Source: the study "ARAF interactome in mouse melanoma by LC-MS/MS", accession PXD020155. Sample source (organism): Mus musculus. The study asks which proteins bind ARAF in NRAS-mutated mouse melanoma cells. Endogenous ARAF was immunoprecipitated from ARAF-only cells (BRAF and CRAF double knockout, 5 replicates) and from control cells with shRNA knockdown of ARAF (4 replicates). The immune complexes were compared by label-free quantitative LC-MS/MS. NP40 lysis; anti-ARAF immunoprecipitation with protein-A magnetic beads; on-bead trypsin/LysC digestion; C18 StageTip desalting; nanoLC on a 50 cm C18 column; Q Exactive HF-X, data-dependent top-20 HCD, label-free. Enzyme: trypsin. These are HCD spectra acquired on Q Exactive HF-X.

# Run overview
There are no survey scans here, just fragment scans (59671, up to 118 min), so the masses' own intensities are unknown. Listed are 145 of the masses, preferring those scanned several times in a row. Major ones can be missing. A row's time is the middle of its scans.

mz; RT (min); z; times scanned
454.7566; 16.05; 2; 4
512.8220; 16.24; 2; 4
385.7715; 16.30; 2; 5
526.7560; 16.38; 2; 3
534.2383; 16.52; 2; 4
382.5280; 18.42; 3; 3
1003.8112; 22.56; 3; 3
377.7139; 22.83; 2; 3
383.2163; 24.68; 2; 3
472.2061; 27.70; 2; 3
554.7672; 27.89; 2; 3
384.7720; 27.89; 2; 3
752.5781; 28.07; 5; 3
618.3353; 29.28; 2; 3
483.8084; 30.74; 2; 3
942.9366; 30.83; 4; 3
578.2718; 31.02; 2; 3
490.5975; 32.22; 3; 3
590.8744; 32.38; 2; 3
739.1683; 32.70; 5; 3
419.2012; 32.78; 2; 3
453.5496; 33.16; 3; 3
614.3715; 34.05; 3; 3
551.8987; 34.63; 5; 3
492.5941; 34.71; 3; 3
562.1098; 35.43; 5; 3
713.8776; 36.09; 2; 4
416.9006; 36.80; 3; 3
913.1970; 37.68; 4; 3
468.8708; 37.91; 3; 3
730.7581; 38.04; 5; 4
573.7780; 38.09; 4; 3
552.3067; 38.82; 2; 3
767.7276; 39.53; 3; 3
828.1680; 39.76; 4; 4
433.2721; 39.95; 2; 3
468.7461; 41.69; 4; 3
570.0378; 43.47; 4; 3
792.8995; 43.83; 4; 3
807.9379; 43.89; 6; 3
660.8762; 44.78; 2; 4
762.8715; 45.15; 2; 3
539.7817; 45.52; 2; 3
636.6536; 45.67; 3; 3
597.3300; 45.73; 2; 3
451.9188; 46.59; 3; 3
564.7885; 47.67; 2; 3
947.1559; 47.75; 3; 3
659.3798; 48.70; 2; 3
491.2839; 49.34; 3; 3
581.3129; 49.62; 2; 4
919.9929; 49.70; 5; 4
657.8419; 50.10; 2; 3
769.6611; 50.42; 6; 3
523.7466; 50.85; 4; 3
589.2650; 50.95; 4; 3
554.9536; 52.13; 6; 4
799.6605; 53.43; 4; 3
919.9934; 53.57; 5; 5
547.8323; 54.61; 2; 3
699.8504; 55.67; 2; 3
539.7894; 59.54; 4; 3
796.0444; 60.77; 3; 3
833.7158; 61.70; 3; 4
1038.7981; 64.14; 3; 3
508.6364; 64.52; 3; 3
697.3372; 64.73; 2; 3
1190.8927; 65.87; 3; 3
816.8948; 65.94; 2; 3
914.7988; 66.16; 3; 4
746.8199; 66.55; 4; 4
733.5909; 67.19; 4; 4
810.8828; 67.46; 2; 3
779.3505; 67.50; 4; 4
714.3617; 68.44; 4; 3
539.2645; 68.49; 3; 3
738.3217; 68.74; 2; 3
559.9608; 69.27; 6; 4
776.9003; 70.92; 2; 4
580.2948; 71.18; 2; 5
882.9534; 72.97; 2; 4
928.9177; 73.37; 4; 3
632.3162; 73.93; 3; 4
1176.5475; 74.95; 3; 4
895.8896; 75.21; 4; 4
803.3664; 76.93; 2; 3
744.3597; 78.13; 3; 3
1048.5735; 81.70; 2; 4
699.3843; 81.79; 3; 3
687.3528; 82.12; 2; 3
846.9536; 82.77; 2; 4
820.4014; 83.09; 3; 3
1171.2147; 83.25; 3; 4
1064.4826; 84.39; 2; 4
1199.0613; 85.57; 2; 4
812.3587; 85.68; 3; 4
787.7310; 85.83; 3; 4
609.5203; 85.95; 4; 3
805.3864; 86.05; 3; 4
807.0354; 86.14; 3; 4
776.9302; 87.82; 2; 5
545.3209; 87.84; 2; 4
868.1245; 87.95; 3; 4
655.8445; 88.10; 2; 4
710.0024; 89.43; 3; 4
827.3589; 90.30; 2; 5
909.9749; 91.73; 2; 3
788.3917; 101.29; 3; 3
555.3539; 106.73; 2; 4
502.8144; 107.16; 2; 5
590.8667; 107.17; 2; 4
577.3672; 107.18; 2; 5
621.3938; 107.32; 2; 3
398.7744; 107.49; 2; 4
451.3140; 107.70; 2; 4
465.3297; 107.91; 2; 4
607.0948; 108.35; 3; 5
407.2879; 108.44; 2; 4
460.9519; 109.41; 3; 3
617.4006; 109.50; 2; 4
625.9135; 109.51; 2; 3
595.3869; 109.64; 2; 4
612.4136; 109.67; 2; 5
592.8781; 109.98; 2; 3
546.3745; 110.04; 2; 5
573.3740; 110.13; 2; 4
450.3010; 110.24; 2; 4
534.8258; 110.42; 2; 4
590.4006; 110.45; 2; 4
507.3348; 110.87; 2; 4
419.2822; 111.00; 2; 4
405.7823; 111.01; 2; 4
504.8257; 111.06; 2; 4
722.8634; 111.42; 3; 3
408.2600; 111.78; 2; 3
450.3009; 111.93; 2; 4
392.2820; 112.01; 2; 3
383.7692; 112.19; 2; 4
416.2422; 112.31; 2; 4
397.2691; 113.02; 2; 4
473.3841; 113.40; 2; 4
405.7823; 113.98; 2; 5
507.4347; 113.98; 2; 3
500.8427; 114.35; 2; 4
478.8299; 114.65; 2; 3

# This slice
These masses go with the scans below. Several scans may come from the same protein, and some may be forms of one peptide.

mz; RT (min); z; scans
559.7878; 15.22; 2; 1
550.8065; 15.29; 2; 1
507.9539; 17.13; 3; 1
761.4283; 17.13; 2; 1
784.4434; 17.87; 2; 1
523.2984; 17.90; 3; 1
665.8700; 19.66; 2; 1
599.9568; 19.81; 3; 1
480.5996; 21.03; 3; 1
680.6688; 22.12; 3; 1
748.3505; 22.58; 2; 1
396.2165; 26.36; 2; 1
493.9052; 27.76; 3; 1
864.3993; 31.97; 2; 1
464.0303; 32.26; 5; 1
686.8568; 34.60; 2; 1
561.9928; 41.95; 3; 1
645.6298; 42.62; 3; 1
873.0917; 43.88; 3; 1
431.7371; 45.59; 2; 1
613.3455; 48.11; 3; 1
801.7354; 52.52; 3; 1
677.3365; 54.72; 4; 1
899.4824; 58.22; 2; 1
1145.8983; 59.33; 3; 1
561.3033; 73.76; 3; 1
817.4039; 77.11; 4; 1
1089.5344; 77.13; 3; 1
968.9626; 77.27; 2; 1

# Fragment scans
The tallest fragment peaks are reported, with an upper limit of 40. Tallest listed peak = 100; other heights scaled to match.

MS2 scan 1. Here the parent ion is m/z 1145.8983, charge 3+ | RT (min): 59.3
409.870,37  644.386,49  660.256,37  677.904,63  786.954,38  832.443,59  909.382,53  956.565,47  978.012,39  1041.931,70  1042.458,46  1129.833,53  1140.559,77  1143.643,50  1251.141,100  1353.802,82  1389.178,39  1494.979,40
Fragment assignments: 644.386 y6 | 1353.802 y13 | 660.256 b5 | 1041.931 b17²⁺
Putative peptide: WDKDDFESEEEDVKTTQPIQSVGKPSSIIK (weak)

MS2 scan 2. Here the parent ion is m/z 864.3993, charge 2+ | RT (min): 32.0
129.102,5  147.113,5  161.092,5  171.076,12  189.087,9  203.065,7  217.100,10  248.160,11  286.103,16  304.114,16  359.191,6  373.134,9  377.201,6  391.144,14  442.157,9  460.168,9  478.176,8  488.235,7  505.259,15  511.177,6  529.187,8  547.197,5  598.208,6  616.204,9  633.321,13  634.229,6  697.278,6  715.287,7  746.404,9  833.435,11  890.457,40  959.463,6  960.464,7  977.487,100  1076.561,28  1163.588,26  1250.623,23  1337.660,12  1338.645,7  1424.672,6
Fragment assignments: 147.113 y1 +K | 248.160 y2 +T | 377.201 y3 +E | 505.259 y4 +Q | 633.321 y5 +Q | 746.404 y6 +L | 833.435 y7 +S | 890.457 y8 +G | 977.487 y9 +S | 1076.561 y10 +V | 1163.588 y11 +S | 1250.623 y12 +S | 1337.660 y13 +S | 1424.672 y14 +S | 189.087 b2 +ST | 304.114 b3 +D | 391.144 b4 +S | 478.176 b5 +S | 129.102 y1-H2O | 359.191 y3-H2O | 488.235 y4-NH3 | 960.464 y9-NH3 | 171.076 b2-H2O | 286.103 b3-H2O | 373.134 b4-H2O | 460.168 b5-H2O | 547.197 b6-H2O | 634.229 b7-H2O | 161.092 a2 | 203.065 int DS
Putative peptide: STDSSSSVSGSLQQETK (very strong)

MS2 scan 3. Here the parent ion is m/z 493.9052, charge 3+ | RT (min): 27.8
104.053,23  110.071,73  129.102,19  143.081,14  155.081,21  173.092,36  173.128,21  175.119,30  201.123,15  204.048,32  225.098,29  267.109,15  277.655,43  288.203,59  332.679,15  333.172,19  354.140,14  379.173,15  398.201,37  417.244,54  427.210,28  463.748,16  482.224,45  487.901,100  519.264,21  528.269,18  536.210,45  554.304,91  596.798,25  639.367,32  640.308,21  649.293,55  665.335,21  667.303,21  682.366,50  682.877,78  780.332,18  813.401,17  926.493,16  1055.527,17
Fragment assignments: 175.119 y1 +R | 288.203 y2 +L | 417.244 y3 +E | 554.304 y4 +H | 277.655 y4²⁺ | 682.366 y5 +Q | 813.401 y6 +M | 926.493 y7 +L | 463.748 y7²⁺ | 1055.527 y8 +E | 528.269 y8²⁺ | 596.798 y9²⁺ +H | 640.308 y10²⁺ +S | 427.210 y10³⁺ | 667.303 b6 | 665.335 y5-NH3 | 332.679 y5-H2O²⁺ | 333.172 y5-NH3²⁺ | 398.201 y6-H2O²⁺ | 519.264 y8-H2O²⁺ | 536.210 b5-H2O | 649.293 b6-H2O | 780.332 b7-H2O | 173.092 a2 | 487.901 precursor-H2O³⁺ | 225.098 int SH | 267.109 int HE | 354.140 int SHE | 104.053 immonium M | 110.071 immonium H
Putative peptide: EASHELMQHELR (very strong)

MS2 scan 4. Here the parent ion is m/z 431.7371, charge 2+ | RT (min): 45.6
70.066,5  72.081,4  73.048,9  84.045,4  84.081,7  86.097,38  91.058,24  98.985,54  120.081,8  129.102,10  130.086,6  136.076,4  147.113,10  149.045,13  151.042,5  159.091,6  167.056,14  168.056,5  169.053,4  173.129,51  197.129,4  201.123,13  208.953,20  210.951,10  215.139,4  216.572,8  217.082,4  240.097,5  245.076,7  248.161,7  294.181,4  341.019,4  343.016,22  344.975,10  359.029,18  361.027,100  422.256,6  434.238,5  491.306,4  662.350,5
Fragment assignments: 147.113 y1 +K | 248.161 y2 +T | 434.238 y3 +W | 662.350 y5 +EV | 201.123 b2 +SL | 129.102 y1-H2O | 130.086 y1-NH3 | 173.129 a2 | 72.081 immonium V | 84.045 immonium E-H2O | 84.081 immonium K-NH3 | 86.097 immonium L/I | 159.091 immonium W
Putative peptide: SLEVWTK (strong)

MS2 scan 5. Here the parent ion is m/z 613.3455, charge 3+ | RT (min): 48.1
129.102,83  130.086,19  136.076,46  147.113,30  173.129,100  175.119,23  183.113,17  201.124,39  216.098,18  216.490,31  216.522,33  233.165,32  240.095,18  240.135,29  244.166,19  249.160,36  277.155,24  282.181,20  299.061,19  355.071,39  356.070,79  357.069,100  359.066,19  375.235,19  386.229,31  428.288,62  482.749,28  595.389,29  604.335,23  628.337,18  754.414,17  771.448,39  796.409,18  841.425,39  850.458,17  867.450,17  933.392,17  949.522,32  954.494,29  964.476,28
Fragment assignments: 175.119 y1 +R | 771.448 y6 | 386.229 y6²⁺ | 841.425 b7 | 954.494 b8 +L | 754.414 b13²⁺
Putative peptide: RALEENQLIPTELRR (strong)

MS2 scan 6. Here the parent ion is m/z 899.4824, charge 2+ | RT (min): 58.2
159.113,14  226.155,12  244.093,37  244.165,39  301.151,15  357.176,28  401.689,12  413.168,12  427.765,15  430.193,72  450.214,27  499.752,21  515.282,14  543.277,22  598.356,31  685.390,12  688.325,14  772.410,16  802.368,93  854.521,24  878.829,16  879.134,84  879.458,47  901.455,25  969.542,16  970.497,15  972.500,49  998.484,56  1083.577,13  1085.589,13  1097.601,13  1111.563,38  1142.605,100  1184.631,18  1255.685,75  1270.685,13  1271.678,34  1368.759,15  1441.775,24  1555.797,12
Fragment assignments: 244.165 y2 +PK | 598.356 y5 +PKE | 685.390 y6 +S | 772.410 y7 +S | 901.455 y8 +E | 972.500 y9 +A | 1085.589 y10 +L | 1142.605 y11 +G | 1255.685 y12 +L | 1368.759 y13 +I | 301.151 b3 +SVN | 430.193 b4 +E | 543.277 b5 +I | 226.155 y2-H2O | 413.168 b4-NH3 | 159.113 a2 | 515.282 a5 | 244.093 int NE | 357.176 int NEI
Putative peptide: SVNEILGLAESSPKEPK (very strong)

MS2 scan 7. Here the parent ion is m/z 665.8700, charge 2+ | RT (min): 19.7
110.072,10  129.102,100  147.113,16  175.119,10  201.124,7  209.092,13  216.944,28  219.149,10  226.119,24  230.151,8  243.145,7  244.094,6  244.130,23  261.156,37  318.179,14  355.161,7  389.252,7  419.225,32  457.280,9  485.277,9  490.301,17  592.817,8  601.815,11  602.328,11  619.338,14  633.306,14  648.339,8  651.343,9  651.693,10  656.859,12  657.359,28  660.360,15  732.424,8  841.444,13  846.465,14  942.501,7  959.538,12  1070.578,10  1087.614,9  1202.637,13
Fragment assignments: 147.113 y1 +K | 261.156 y2 +N | 389.252 y3 +K | 490.301 y4 +T | 619.338 y5 +E | 732.424 y6 +I | 846.465 y7 +N | 959.538 y8 +I | 1087.614 y9 +Q | 1202.637 y10 +D | 601.815 y10²⁺ | 244.130 b2 +KD | 485.277 b4 +QI | 841.444 b7 +NIE | 942.501 b8 +T | 1070.578 b9 +K | 592.817 b10²⁺ +N | 129.102 y1-H2O | 243.145 y2-H2O | 226.119 b2-H2O | 355.161 b3-NH3 | 457.280 a4 | 656.859 precursor-H2O²⁺ | 657.359 precursor-NH3²⁺ | 230.151 int TK | 244.094 int DQ
Putative peptide: KDQINIETKNK (very strong)

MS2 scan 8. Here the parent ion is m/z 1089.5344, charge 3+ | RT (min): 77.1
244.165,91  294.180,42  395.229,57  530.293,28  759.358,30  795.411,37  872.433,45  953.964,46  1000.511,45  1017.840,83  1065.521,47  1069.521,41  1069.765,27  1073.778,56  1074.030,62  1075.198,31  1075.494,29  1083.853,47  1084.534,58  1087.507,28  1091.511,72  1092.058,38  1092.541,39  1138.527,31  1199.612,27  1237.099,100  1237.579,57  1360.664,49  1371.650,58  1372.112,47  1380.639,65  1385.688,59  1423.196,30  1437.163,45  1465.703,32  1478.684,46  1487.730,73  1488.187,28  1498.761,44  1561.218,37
Fragment assignments: 294.180 y2 +FK | 395.229 y3 +T | 795.411 y7 | 1138.527 y10 +PMD | 953.964 y17²⁺ | 1360.664 b12 | 1000.511 b18²⁺ | 1371.650 b25-NH3²⁺ | 1478.684 b27-NH3²⁺ | 1083.853 precursor-NH3³⁺
Putative peptide: TDTLFVLPSRDDATPVRDEPMDAESITFK (weak)

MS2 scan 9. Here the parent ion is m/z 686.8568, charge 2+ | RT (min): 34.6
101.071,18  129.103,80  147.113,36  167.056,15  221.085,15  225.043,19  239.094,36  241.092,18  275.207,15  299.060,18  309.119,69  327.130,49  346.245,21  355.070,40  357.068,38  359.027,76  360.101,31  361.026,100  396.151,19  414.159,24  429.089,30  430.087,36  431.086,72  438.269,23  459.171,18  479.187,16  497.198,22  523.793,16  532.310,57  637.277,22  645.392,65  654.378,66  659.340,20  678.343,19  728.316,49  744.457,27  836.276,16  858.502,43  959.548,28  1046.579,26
Fragment assignments: none made
Putative peptide: no peptide assigned

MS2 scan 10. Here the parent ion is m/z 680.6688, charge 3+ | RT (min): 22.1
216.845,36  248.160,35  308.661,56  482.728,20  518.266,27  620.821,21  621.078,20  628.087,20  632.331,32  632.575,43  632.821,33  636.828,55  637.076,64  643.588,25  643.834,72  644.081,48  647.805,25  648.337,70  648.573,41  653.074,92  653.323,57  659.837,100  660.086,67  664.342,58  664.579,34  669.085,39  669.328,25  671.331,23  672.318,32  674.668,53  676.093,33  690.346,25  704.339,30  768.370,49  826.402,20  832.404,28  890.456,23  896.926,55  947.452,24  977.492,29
Compared with scan 2, this peptide measures about 312.20 Da heavier. Shared peaks include scan 2's y2, y8 and y9.
Fragment assignments: 248.160 y2 +TK | 890.456 y8 | 977.492 y9 +S | 669.328 y13²⁺ | 308.661 b5²⁺ | 482.728 b9²⁺ | 647.805 b13²⁺ | 704.339 b14²⁺ +L | 768.370 b15²⁺ +Q | 832.404 b16²⁺ +Q | 896.926 b17²⁺ +E | 947.452 b18²⁺ +T | 674.668 precursor-H2O³⁺
Putative peptide: RRSTDSSSSVSGSLQQETK (very strong)

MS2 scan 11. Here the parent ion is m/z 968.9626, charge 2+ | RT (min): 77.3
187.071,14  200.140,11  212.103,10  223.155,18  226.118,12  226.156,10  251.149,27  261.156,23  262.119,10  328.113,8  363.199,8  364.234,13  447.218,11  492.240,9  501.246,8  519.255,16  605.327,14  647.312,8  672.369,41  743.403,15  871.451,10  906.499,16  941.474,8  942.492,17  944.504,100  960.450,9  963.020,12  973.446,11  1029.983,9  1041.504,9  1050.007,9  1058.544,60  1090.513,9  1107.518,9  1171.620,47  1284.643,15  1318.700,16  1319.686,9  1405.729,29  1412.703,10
Fragment assignments: 363.199 y3 +TSR | 492.240 y4 +E | 605.327 y5 +L | 944.504 y8 +PEL | 1058.544 y9 +N | 1171.620 y10 +L | 1318.700 y11 +F | 1405.729 y12 +S | 187.071 b2 +GE | 960.450 precursor-NH3²⁺ | 212.103 int NP
Putative peptide: GEESESFLNPELLETSR (very strong)

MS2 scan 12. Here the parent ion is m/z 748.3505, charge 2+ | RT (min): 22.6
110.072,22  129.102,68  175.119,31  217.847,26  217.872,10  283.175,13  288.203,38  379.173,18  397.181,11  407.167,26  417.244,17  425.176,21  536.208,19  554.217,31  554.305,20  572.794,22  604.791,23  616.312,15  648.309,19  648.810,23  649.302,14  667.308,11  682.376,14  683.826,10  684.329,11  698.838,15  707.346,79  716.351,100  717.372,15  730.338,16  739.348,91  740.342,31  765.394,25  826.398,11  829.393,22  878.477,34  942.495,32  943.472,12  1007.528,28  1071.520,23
Compared with scan 3, the neutral mass is about 15.99 Da heavier. Shared peaks include scan 3's b6, y1, y2, y3 and y4. Moved by the same mass, divided by the ion's charge: scan 3's y6 to 829.393, y8 to 1071.520, y9²⁺ to 604.791, y10²⁺ to 648.309.
Fragment assignments: 175.119 y1 +R | 288.203 y2 +L | 417.244 y3 +E | 554.305 y4 +H | 829.393 y6 +M(+15.99)Q | 1071.520 y8 +EL | 604.791 y9²⁺ +H | 648.309 y10²⁺ +S | 683.826 y11²⁺ +A | 425.176 b4 | 554.217 b5 +E | 667.308 b6 +L | 765.394 y6-CH4SO | 878.477 y7-CH4SO | 1007.528 y8-CH4SO | 572.794 y9-CH4SO²⁺ | 616.312 y10-CH4SO²⁺ | 407.167 b4-H2O | 536.208 b5-H2O | 649.302 b6-H2O | 397.181 a4 | 716.351 precursor-CH4SO²⁺ | 739.348 precursor-H2O²⁺ | 110.072 immonium H | 648.810 y10²⁺ M+1 | 684.329 y11²⁺ M+1
Putative peptide: EASHELM(+15.99)QHELR (very strong)

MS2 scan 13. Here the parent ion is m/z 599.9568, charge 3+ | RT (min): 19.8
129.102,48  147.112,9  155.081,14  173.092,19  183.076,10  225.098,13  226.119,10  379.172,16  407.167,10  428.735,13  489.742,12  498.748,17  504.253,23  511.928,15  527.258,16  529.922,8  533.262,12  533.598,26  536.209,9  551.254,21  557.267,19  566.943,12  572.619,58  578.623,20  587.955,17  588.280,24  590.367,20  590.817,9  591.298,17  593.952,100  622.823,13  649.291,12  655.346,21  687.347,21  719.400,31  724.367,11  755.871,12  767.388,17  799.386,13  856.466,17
Relative to scan 12, this peptide measures about 302.16 Da heavier. Moved by the same mass, divided by the ion's charge: scan 12's y2 to 590.367 (y5 here), y3 to 719.400 (y6 here), y4 to 856.466 (y7 here), y9²⁺ to 755.871 (y12²⁺ here), y10²⁺ to 799.386 (y13²⁺ here).
Fragment assignments: 147.112 y1 +K | 590.367 y5 | 719.400 y6 +E | 856.466 y7 +H | 428.735 y7²⁺ | 622.823 y10²⁺ +LM(+15.99)Q | 687.347 y11²⁺ +E | 755.871 y12²⁺ +H | 504.253 y12³⁺ | 799.386 y13²⁺ +S | 533.262 y13³⁺ | 129.102 y1-H2O | 557.267 y9-H2O²⁺ | 655.346 y11-CH4SO²⁺ | 767.388 y13-CH4SO²⁺ | 183.076 b2-H2O | 407.167 b4-H2O | 536.209 b5-H2O | 649.291 b6-H2O | 173.092 a2 | 578.623 precursor-CH4SO³⁺ | 593.952 precursor-H2O³⁺ | 225.098 int SH
Putative peptide: EASHELM(+15.99)QHELRSSK (very strong)

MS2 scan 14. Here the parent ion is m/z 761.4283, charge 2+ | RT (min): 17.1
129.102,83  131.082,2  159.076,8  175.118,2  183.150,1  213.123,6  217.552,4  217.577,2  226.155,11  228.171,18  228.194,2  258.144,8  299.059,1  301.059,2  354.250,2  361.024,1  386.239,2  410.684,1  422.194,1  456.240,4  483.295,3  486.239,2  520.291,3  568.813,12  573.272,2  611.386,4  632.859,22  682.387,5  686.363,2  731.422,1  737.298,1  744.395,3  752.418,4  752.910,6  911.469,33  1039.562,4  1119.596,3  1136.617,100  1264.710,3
Fragment assignments: 175.118 y1 +R | 486.239 y4 +HSS | 573.272 y5 +S | 686.363 y6 +L | 911.469 y8 +PQ | 456.240 y8²⁺ | 1039.562 y9 +K | 520.291 y9²⁺ | 1136.617 y10 +P | 568.813 y10²⁺ | 1264.710 y11 +K | 632.859 y11²⁺ | 682.387 y12²⁺ +V | 159.076 b2 +SA | 258.144 b3 +V | 386.239 b4 +K | 483.295 b5 +P | 611.386 b6 +K | 1119.596 y10-NH3 | 131.082 a2 | 752.418 precursor-H2O²⁺ | 752.910 precursor-NH3²⁺ | 226.155 int KP | 228.171 int VK | 354.250 int KPK
Putative peptide: SAVKPKPQLSHSSR (very strong)

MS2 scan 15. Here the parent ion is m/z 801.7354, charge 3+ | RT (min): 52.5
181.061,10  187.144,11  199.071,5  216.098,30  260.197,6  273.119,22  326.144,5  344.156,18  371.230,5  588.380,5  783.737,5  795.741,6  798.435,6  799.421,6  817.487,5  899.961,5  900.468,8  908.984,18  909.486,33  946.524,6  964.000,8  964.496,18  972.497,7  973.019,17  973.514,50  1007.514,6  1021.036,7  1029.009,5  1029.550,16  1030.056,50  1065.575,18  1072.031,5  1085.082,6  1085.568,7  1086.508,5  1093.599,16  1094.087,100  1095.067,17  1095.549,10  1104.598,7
Fragment assignments: 1007.514 y9 | 1086.508 y19-NH3²⁺ | 187.144 a2 | 795.741 precursor-H2O³⁺
Putative peptide: TITEQQRDSLSHDFNGLNLSK (weak)

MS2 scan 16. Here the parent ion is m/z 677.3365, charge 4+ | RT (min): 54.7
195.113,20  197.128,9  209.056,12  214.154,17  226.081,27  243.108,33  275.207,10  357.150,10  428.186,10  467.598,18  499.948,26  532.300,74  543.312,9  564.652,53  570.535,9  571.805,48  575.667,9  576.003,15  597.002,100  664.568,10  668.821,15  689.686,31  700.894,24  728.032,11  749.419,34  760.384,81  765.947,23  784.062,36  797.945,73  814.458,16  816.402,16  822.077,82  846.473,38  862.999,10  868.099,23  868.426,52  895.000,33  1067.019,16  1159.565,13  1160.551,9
Fragment assignments: 275.207 y2 +KK | 689.686 y17³⁺ | 728.032 y18³⁺ +D | 760.384 y19³⁺ +P | 784.062 y20³⁺ +A | 822.077 y21³⁺ +N | 243.108 b2 +NQ | 357.150 b3 +N | 428.186 b4 +A | 226.081 b2-NH3
Putative peptide: NQNAPDNRPEENFFSRLDSSLKK (strong)

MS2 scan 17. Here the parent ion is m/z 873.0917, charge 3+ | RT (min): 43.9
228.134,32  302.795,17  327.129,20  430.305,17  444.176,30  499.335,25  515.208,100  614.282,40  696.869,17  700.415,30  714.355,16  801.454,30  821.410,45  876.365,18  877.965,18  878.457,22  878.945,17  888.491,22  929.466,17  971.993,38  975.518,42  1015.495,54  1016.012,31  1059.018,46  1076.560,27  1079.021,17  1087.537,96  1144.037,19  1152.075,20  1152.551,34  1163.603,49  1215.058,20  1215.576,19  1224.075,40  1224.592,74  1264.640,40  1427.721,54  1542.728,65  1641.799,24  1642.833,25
Fragment assignments: 499.335 y4 | 700.415 y7 +GGS | 801.454 y8 +T | 888.491 y9 +S | 975.518 y10 +S | 1076.560 y11 +T | 1163.603 y12 +S | 1264.640 y13 +T | 1427.721 y14 +Y | 714.355 y14²⁺ | 1542.728 y15 +D | 1641.799 y16 +V | 821.410 y16²⁺ | 877.965 y17²⁺ +L | 971.993 y19²⁺ +ST | 1015.495 y20²⁺ +S | 1059.018 y21²⁺ +S | 1087.537 y22²⁺ +G | 1152.075 y23²⁺ +E | 1224.075 y25²⁺ +GS | 228.134 b3 +VAG | 1079.021 y22-NH3²⁺ | 1215.058 y25-H2O²⁺ | 1215.576 y25-NH3²⁺
Putative peptide: VAGSEGSSSTLVDYTSTSSTGGSPVRK (very strong)

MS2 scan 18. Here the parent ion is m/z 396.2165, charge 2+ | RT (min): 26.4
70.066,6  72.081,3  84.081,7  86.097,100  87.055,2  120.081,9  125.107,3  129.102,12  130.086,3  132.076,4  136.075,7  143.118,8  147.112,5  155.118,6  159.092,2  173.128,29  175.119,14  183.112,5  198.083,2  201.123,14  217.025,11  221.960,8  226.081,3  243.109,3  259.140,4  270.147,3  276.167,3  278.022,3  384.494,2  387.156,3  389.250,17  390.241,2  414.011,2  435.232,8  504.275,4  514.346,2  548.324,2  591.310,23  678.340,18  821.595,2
Fragment assignments: 175.119 y1 +R | 276.167 y2 +T | 389.250 y3 +L | 504.275 y4 +D | 591.310 y5 +S | 678.340 y6 +S | 201.123 b2 +LS | 259.140 y2-NH3 | 183.112 b2-H2O | 270.147 b3-H2O | 173.128 a2 | 86.097 immonium L/I
Putative peptide: LSSDLTR (very strong)

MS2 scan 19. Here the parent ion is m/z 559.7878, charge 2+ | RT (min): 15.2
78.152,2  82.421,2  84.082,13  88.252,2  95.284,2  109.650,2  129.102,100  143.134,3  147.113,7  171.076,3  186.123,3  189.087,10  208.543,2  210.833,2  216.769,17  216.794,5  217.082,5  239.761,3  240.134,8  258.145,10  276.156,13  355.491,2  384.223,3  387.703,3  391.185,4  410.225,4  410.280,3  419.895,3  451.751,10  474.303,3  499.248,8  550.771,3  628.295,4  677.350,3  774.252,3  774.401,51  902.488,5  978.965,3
Fragment assignments: 147.113 y1 +K | 276.156 y2 +E | 391.185 y3 +D | 677.350 y6 +ASK | 774.401 y7 +P | 387.703 y7²⁺ | 902.488 y8 +K | 451.751 y8²⁺ | 217.082 b2 +SE | 129.102 y1-H2O | 258.145 y2-H2O | 189.087 a2 | 384.223 int KPAS | 499.248 int PASKD | 628.295 int PASKDE | 84.082 immonium K-NH3
Putative peptide: SEKPASKDEK (very strong)

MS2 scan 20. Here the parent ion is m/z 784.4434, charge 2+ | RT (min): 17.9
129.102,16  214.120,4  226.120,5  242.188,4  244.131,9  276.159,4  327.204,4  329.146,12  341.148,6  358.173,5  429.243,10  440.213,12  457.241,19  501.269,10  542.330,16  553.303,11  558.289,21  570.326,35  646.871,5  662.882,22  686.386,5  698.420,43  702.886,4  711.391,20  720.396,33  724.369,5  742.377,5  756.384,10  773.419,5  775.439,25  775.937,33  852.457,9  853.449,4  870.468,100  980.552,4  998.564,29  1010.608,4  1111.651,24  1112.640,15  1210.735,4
Fragment assignments: 276.159 y2 +EK | 501.269 y4 +PQ | 558.289 y5 +G | 686.386 y6 +K | 773.419 y7 +S | 870.468 y8 +P | 998.564 y9 +K | 1111.651 y10 +L | 662.882 y12²⁺ +NV | 720.396 y13²⁺ +D | 244.131 b2 +KD | 358.173 b3 +N | 457.241 b4 +V | 570.326 b5 +L | 698.420 b6 +K | 1010.608 b9 +PSK | 646.871 b12²⁺ +GPQ | 711.391 b13²⁺ +E | 129.102 y1-H2O | 756.384 y7-NH3 | 852.457 y8-H2O | 853.449 y8-NH3 | 980.552 y9-H2O | 226.120 b2-H2O | 341.148 b3-NH3 | 440.213 b4-NH3 | 553.303 b5-NH3 | 702.886 b13-NH3²⁺ | 429.243 a4 | 542.330 a5 | 775.439 precursor-H2O²⁺ | 775.937 precursor-NH3²⁺ | 214.120 int NV | 242.188 int LK | 327.204 int NVL | 329.146 int DNV
Putative peptide: KDNVLKPSKGPQEK (very strong)

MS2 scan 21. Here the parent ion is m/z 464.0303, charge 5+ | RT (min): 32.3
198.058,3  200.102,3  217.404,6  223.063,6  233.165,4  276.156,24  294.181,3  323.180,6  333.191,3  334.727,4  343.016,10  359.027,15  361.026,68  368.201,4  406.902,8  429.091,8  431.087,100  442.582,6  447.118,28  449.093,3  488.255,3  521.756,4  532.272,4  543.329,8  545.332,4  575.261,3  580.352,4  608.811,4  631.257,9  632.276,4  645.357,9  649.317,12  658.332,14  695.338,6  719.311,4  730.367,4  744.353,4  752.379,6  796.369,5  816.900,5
Fragment assignments: 294.181 y2 +FK | 488.255 y4 +GH | 608.811 y10²⁺ | 658.332 y11²⁺ +V | 752.379 y13²⁺ +ST | 816.900 y14²⁺ +E
Putative peptide: SGAQPDKESTVDRLSEQGHFK (strong)

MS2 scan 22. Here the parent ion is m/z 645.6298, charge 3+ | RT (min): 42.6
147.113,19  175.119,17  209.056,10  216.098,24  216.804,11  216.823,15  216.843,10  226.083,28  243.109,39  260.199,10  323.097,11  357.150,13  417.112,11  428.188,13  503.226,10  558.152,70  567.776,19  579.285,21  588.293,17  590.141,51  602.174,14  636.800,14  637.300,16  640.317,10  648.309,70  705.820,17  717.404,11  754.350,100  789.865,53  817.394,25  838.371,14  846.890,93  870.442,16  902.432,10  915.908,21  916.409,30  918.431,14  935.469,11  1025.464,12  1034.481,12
Relative to scan 16, the neutral mass is about 771.45 Da lighter. Shared peaks include that scan's b2, b3 and b4.
Fragment assignments: 175.119 y1 +R | 1025.464 y8 | 648.309 y10²⁺ +NR | 705.820 y11²⁺ +D | 754.350 y12²⁺ +P | 789.865 y13²⁺ +A | 846.890 y14²⁺ +N | 243.109 b2 +NQ | 357.150 b3 +N | 428.188 b4 +A | 838.371 y14-NH3²⁺ | 226.083 b2-NH3
Putative peptide: NQNAPDNRPEENFFSR (strong)

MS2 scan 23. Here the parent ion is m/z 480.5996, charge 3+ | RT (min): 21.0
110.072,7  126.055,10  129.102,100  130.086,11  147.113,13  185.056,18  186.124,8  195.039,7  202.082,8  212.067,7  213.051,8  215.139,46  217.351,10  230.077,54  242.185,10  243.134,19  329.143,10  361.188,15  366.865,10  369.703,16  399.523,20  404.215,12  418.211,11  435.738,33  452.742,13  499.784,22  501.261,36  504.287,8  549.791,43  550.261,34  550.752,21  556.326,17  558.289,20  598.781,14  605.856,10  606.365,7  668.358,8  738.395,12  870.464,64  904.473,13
Against scan 20, this peptide measures about 128.10 Da lighter. Recurring here: scan 20's y4, y5 and y8. Moved by the same mass: that scan's b3 to 230.077 (b2 here), b4 to 329.143 (b3 here).
Fragment assignments: 147.113 y1 +K | 404.215 y3 +QE | 501.261 y4 +P | 558.289 y5 +G | 870.464 y8 +PSK | 435.738 y8²⁺ | 499.784 y9²⁺ +K | 556.326 y10²⁺ +L | 605.856 y11²⁺ +V | 230.077 b2 +DN | 329.143 b3 +V | 129.102 y1-H2O | 130.086 y1-NH3 | 212.067 b2-H2O | 213.051 b2-NH3 | 202.082 a2 | 186.124 int KG | 242.185 int LK
Putative peptide: DNVLKPSKGPQEK (very strong)

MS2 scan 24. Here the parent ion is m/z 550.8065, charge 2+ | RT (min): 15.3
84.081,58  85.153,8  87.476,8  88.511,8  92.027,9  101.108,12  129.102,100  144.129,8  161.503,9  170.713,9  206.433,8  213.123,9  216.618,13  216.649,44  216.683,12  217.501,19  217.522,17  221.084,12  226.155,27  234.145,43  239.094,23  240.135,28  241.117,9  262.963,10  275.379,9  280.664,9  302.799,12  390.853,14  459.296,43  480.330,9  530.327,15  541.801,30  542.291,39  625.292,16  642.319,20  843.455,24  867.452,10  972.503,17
Fragment assignments: 234.145 y2 +SK | 459.296 y4 +PK | 530.327 y5 +A | 843.455 y8 +ANQ | 972.503 y9 +E | 642.319 b6 | 867.452 b8 +PK | 129.102 y1-H2O | 240.135 b2-H2O | 241.117 b2-NH3 | 625.292 b6-NH3 | 101.108 a1 | 541.801 precursor-H2O²⁺ | 542.291 precursor-NH3²⁺ | 84.081 immonium K-NH3
Putative peptide: KEANQAPKSK (very strong)

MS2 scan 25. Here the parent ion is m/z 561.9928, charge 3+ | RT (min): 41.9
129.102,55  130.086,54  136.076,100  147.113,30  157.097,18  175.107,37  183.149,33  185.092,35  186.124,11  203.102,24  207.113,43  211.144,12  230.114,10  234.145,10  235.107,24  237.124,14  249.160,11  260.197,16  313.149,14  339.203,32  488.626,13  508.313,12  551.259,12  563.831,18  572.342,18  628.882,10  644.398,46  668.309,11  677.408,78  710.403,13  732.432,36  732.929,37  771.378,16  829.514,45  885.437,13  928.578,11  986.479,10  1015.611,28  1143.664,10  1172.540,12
Fragment assignments: 147.113 y1 +K | 260.197 y2 +I | 644.398 y6 | 829.514 y8 +GK | 928.578 y9 +V | 1015.611 y10 +S | 508.313 y10²⁺ | 1143.664 y11 +Q | 572.342 y11²⁺ | 628.882 y12²⁺ +I | 677.408 y13²⁺ +P | 203.102 b2 +TT | 129.102 y1-H2O | 130.086 y1-NH3 | 563.831 y11-NH3²⁺ | 732.432 y14-H2O²⁺ | 732.929 y14-NH3²⁺ | 185.092 b2-H2O | 313.149 b3-H2O | 175.107 a2 | 157.097 int VG | 183.149 int PI-CO | 186.124 int GK | 211.144 int PI | 230.114 int TQ | 339.203 int QPI
Putative peptide: TTQPIQSVGKPSSIIK (very strong)

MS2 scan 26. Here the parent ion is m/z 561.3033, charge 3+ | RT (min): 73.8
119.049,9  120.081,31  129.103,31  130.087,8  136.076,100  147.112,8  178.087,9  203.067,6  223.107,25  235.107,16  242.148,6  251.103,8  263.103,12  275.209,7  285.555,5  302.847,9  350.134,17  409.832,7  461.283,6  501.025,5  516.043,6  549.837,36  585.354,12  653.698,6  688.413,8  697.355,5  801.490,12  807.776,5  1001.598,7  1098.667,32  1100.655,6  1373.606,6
Fragment assignments: 147.112 y1 +K | 275.209 y2 +K | 461.283 y3 +W | 688.413 y5 +QV | 801.490 y6 +L | 1001.598 y8 +SL | 1098.667 y9 +P | 549.837 y9²⁺ | 585.354 y10²⁺ +A | 251.103 b2 +YS | 129.103 y1-H2O | 130.087 y1-NH3 | 223.107 a2 | 203.067 int SD | 235.107 int DF-CO | 242.148 int LQ | 263.103 int DF | 350.134 int SDF | 120.081 immonium F | 136.076 immonium Y
Putative peptide: YSDFAPSLLQVWKK (very strong)

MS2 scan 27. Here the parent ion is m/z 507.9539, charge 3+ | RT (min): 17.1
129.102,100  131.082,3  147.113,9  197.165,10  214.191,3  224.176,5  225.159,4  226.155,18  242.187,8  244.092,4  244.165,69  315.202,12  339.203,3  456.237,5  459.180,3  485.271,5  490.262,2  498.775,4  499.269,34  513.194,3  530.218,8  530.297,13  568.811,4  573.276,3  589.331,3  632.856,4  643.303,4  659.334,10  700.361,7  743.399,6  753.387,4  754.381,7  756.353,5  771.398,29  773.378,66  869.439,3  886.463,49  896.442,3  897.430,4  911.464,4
The same neutral mass as scan 14, in a different charge state and at about the same time. The peaks in common include scan 14's y5, y8, y8²⁺, y10²⁺ and y11²⁺.
Fragment assignments: 573.276 y5 | 911.464 y8 +PQL | 456.237 y8²⁺ | 568.811 y10²⁺ +PK | 632.856 y11²⁺ +K | 131.082 a2
Putative peptide: SAVKPKPQLSHSSR (strong)
Probably co-isolated: KLNESQAPK [z=2] - 147.113 y1 | 242.187 b2 | 244.165 y2 | 315.202 y3 | 485.271 b4 | 659.334 y6 | 700.361 b6 | 771.398 b7 | 773.378 y7 | 886.463 y8

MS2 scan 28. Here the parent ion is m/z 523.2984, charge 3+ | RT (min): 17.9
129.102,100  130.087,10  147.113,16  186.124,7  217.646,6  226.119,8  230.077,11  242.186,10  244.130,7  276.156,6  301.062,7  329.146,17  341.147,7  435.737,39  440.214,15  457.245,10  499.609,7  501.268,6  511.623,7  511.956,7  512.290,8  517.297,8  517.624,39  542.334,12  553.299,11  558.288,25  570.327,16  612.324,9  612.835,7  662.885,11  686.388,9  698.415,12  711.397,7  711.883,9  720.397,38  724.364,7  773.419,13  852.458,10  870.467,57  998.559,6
Same neutral mass as scan 20, in a different charge state and at about the same time. Recurring here: that scan's y4, y5, y6, y7, y8, y9, y12²⁺ and y13²⁺.
Fragment assignments: 147.113 y1 +K | 276.156 y2 +E | 501.268 y4 +PQ | 558.288 y5 +G | 686.388 y6 +K | 773.419 y7 +S | 870.467 y8 +P | 435.737 y8²⁺ | 998.559 y9 +K | 662.885 y12²⁺ +NVL | 720.397 y13²⁺ +D | 244.130 b2 +KD | 457.245 b4 +NV | 570.327 b5 +L | 698.415 b6 +K | 711.397 b13²⁺ | 129.102 y1-H2O | 130.087 y1-NH3 | 852.458 y8-H2O | 711.883 y13-NH3²⁺ | 226.119 b2-H2O | 341.147 b3-NH3 | 440.214 b4-NH3 | 553.299 b5-NH3 | 542.334 a5 | 517.297 precursor-H2O³⁺ | 517.624 precursor-NH3³⁺ | 186.124 int KG | 230.077 int DN | 242.186 int LK | 329.146 int DNV
Putative peptide: KDNVLKPSKGPQEK (very strong)

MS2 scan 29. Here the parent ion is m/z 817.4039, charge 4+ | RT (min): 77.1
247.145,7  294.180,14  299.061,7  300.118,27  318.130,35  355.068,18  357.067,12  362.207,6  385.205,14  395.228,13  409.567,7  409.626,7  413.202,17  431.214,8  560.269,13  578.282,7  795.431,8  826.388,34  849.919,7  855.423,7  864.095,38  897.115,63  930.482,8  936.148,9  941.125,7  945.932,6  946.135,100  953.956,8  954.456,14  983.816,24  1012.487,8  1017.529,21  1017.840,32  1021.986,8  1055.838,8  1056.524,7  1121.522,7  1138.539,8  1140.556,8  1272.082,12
Fragment assignments: 294.180 y2 +FK | 395.228 y3 +T | 795.431 y7 | 1138.539 y10 +PMD | 953.956 y17²⁺ | 826.388 y22³⁺ | 864.095 y23³⁺ +L | 897.115 y24³⁺ +V | 946.135 y25³⁺ +F | 983.816 y26³⁺ +L | 1017.529 y27³⁺ +T | 1055.838 y28³⁺ +D | 318.130 b3 +TDT | 431.214 b4 +L | 578.282 b5 +F | 1121.522 y10-NH3 | 300.118 b3-H2O | 413.202 b4-H2O | 560.269 b5-H2O | 1056.524 b19-NH3²⁺ | 247.145 int FV | 362.207 int TLF | 954.456 y17²⁺ M+1
Putative peptide: TDTLFVLPSRDDATPVRDEPMDAESITFK (strong)

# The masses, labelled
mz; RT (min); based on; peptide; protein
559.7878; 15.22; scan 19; SEKPASKDEK; Rbbp6
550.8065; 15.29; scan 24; KEANQAPKSK; Lrrc59
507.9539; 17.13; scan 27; SAVKPKPQLSHSSR; Rbbp6
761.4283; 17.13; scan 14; SAVKPKPQLSHSSR; Rbbp6
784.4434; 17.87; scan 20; KDNVLKPSKGPQEK; Rbbp6
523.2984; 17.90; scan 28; KDNVLKPSKGPQEK; Rbbp6
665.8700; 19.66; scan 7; KDQINIETKNK; Upf2
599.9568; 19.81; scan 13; EASHELM(+15.99)QHELRSSK; Rbbp6
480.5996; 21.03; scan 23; DNVLKPSKGPQEK; Rbbp6
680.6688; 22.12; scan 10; RRSTDSSSSVSGSLQQETK; Caap1
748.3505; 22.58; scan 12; EASHELM(+15.99)QHELR; Rbbp6
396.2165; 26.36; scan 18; LSSDLTR; Rbbp6
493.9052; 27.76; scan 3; EASHELMQHELR; Rbbp6
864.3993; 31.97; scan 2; STDSSSSVSGSLQQETK; Caap1
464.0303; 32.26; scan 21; SGAQPDKESTVDRLSEQGHFK; Rbbp6
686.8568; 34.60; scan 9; unknown; -
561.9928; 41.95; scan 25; TTQPIQSVGKPSSIIK; Rbbp6
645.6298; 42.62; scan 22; NQNAPDNRPEENFFSR; Upf2
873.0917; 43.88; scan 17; VAGSEGSSSTLVDYTSTSSTGGSPVRK; Rbbp6
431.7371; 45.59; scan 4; SLEVWTK; Upf2
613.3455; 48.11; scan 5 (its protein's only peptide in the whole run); RALEENQLIPTELRR; Imp4 (rests on one peptide)
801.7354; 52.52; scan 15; TITEQQRDSLSHDFNGLNLSK (uncertain); Upf2, if the peptide is right
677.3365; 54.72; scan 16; NQNAPDNRPEENFFSRLDSSLKK; Upf2
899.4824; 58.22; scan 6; SVNEILGLAESSPKEPK; Caap1
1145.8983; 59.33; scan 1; WDKDDFESEEEDVKTTQPIQSVGKPSSIIK (uncertain); Rbbp6, if the peptide is right
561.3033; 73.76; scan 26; YSDFAPSLLQVWKK; Upf2
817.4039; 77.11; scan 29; TDTLFVLPSRDDATPVRDEPMDAESITFK; Rbbp6
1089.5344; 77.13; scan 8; TDTLFVLPSRDDATPVRDEPMDAESITFK (uncertain); Rbbp6, if the peptide is right
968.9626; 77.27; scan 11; GEESESFLNPELLETSR; Rbbp6

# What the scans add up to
- Scans 2, 6 and 10: 3 peptides of Caspase activity and apoptosis inhibitor 1 (Caap1, Q8VDY9). These scans cover residues 66-84 and 296-312 of its 356 residues.
- Scans 3, 11, 12, 13, 14, 17, 18, 19, 20, 21, 23, 25, 27, 28 and 29: 12 peptides of E3 ubiquitin-protein ligase RBBP6 (Rbbp6, P97868). These scans cover residues 943-959, 972-1000, 1032-1045, 1121-1130, 1256-1282, 1336-1351, 1380-1394, 1422-1442 and 1610-1630 of its 1790 residues. Scans 1 and 8 may belong here too.
- Scans 4, 7, 16, 22 and 26: 5 peptides of Regulator of nonsense transcripts 2 (Upf2, A2AT37). These scans cover residues 147-169, 232-245, 653-663 and 956-962 of its 1269 residues. Scan 15 may belong here too.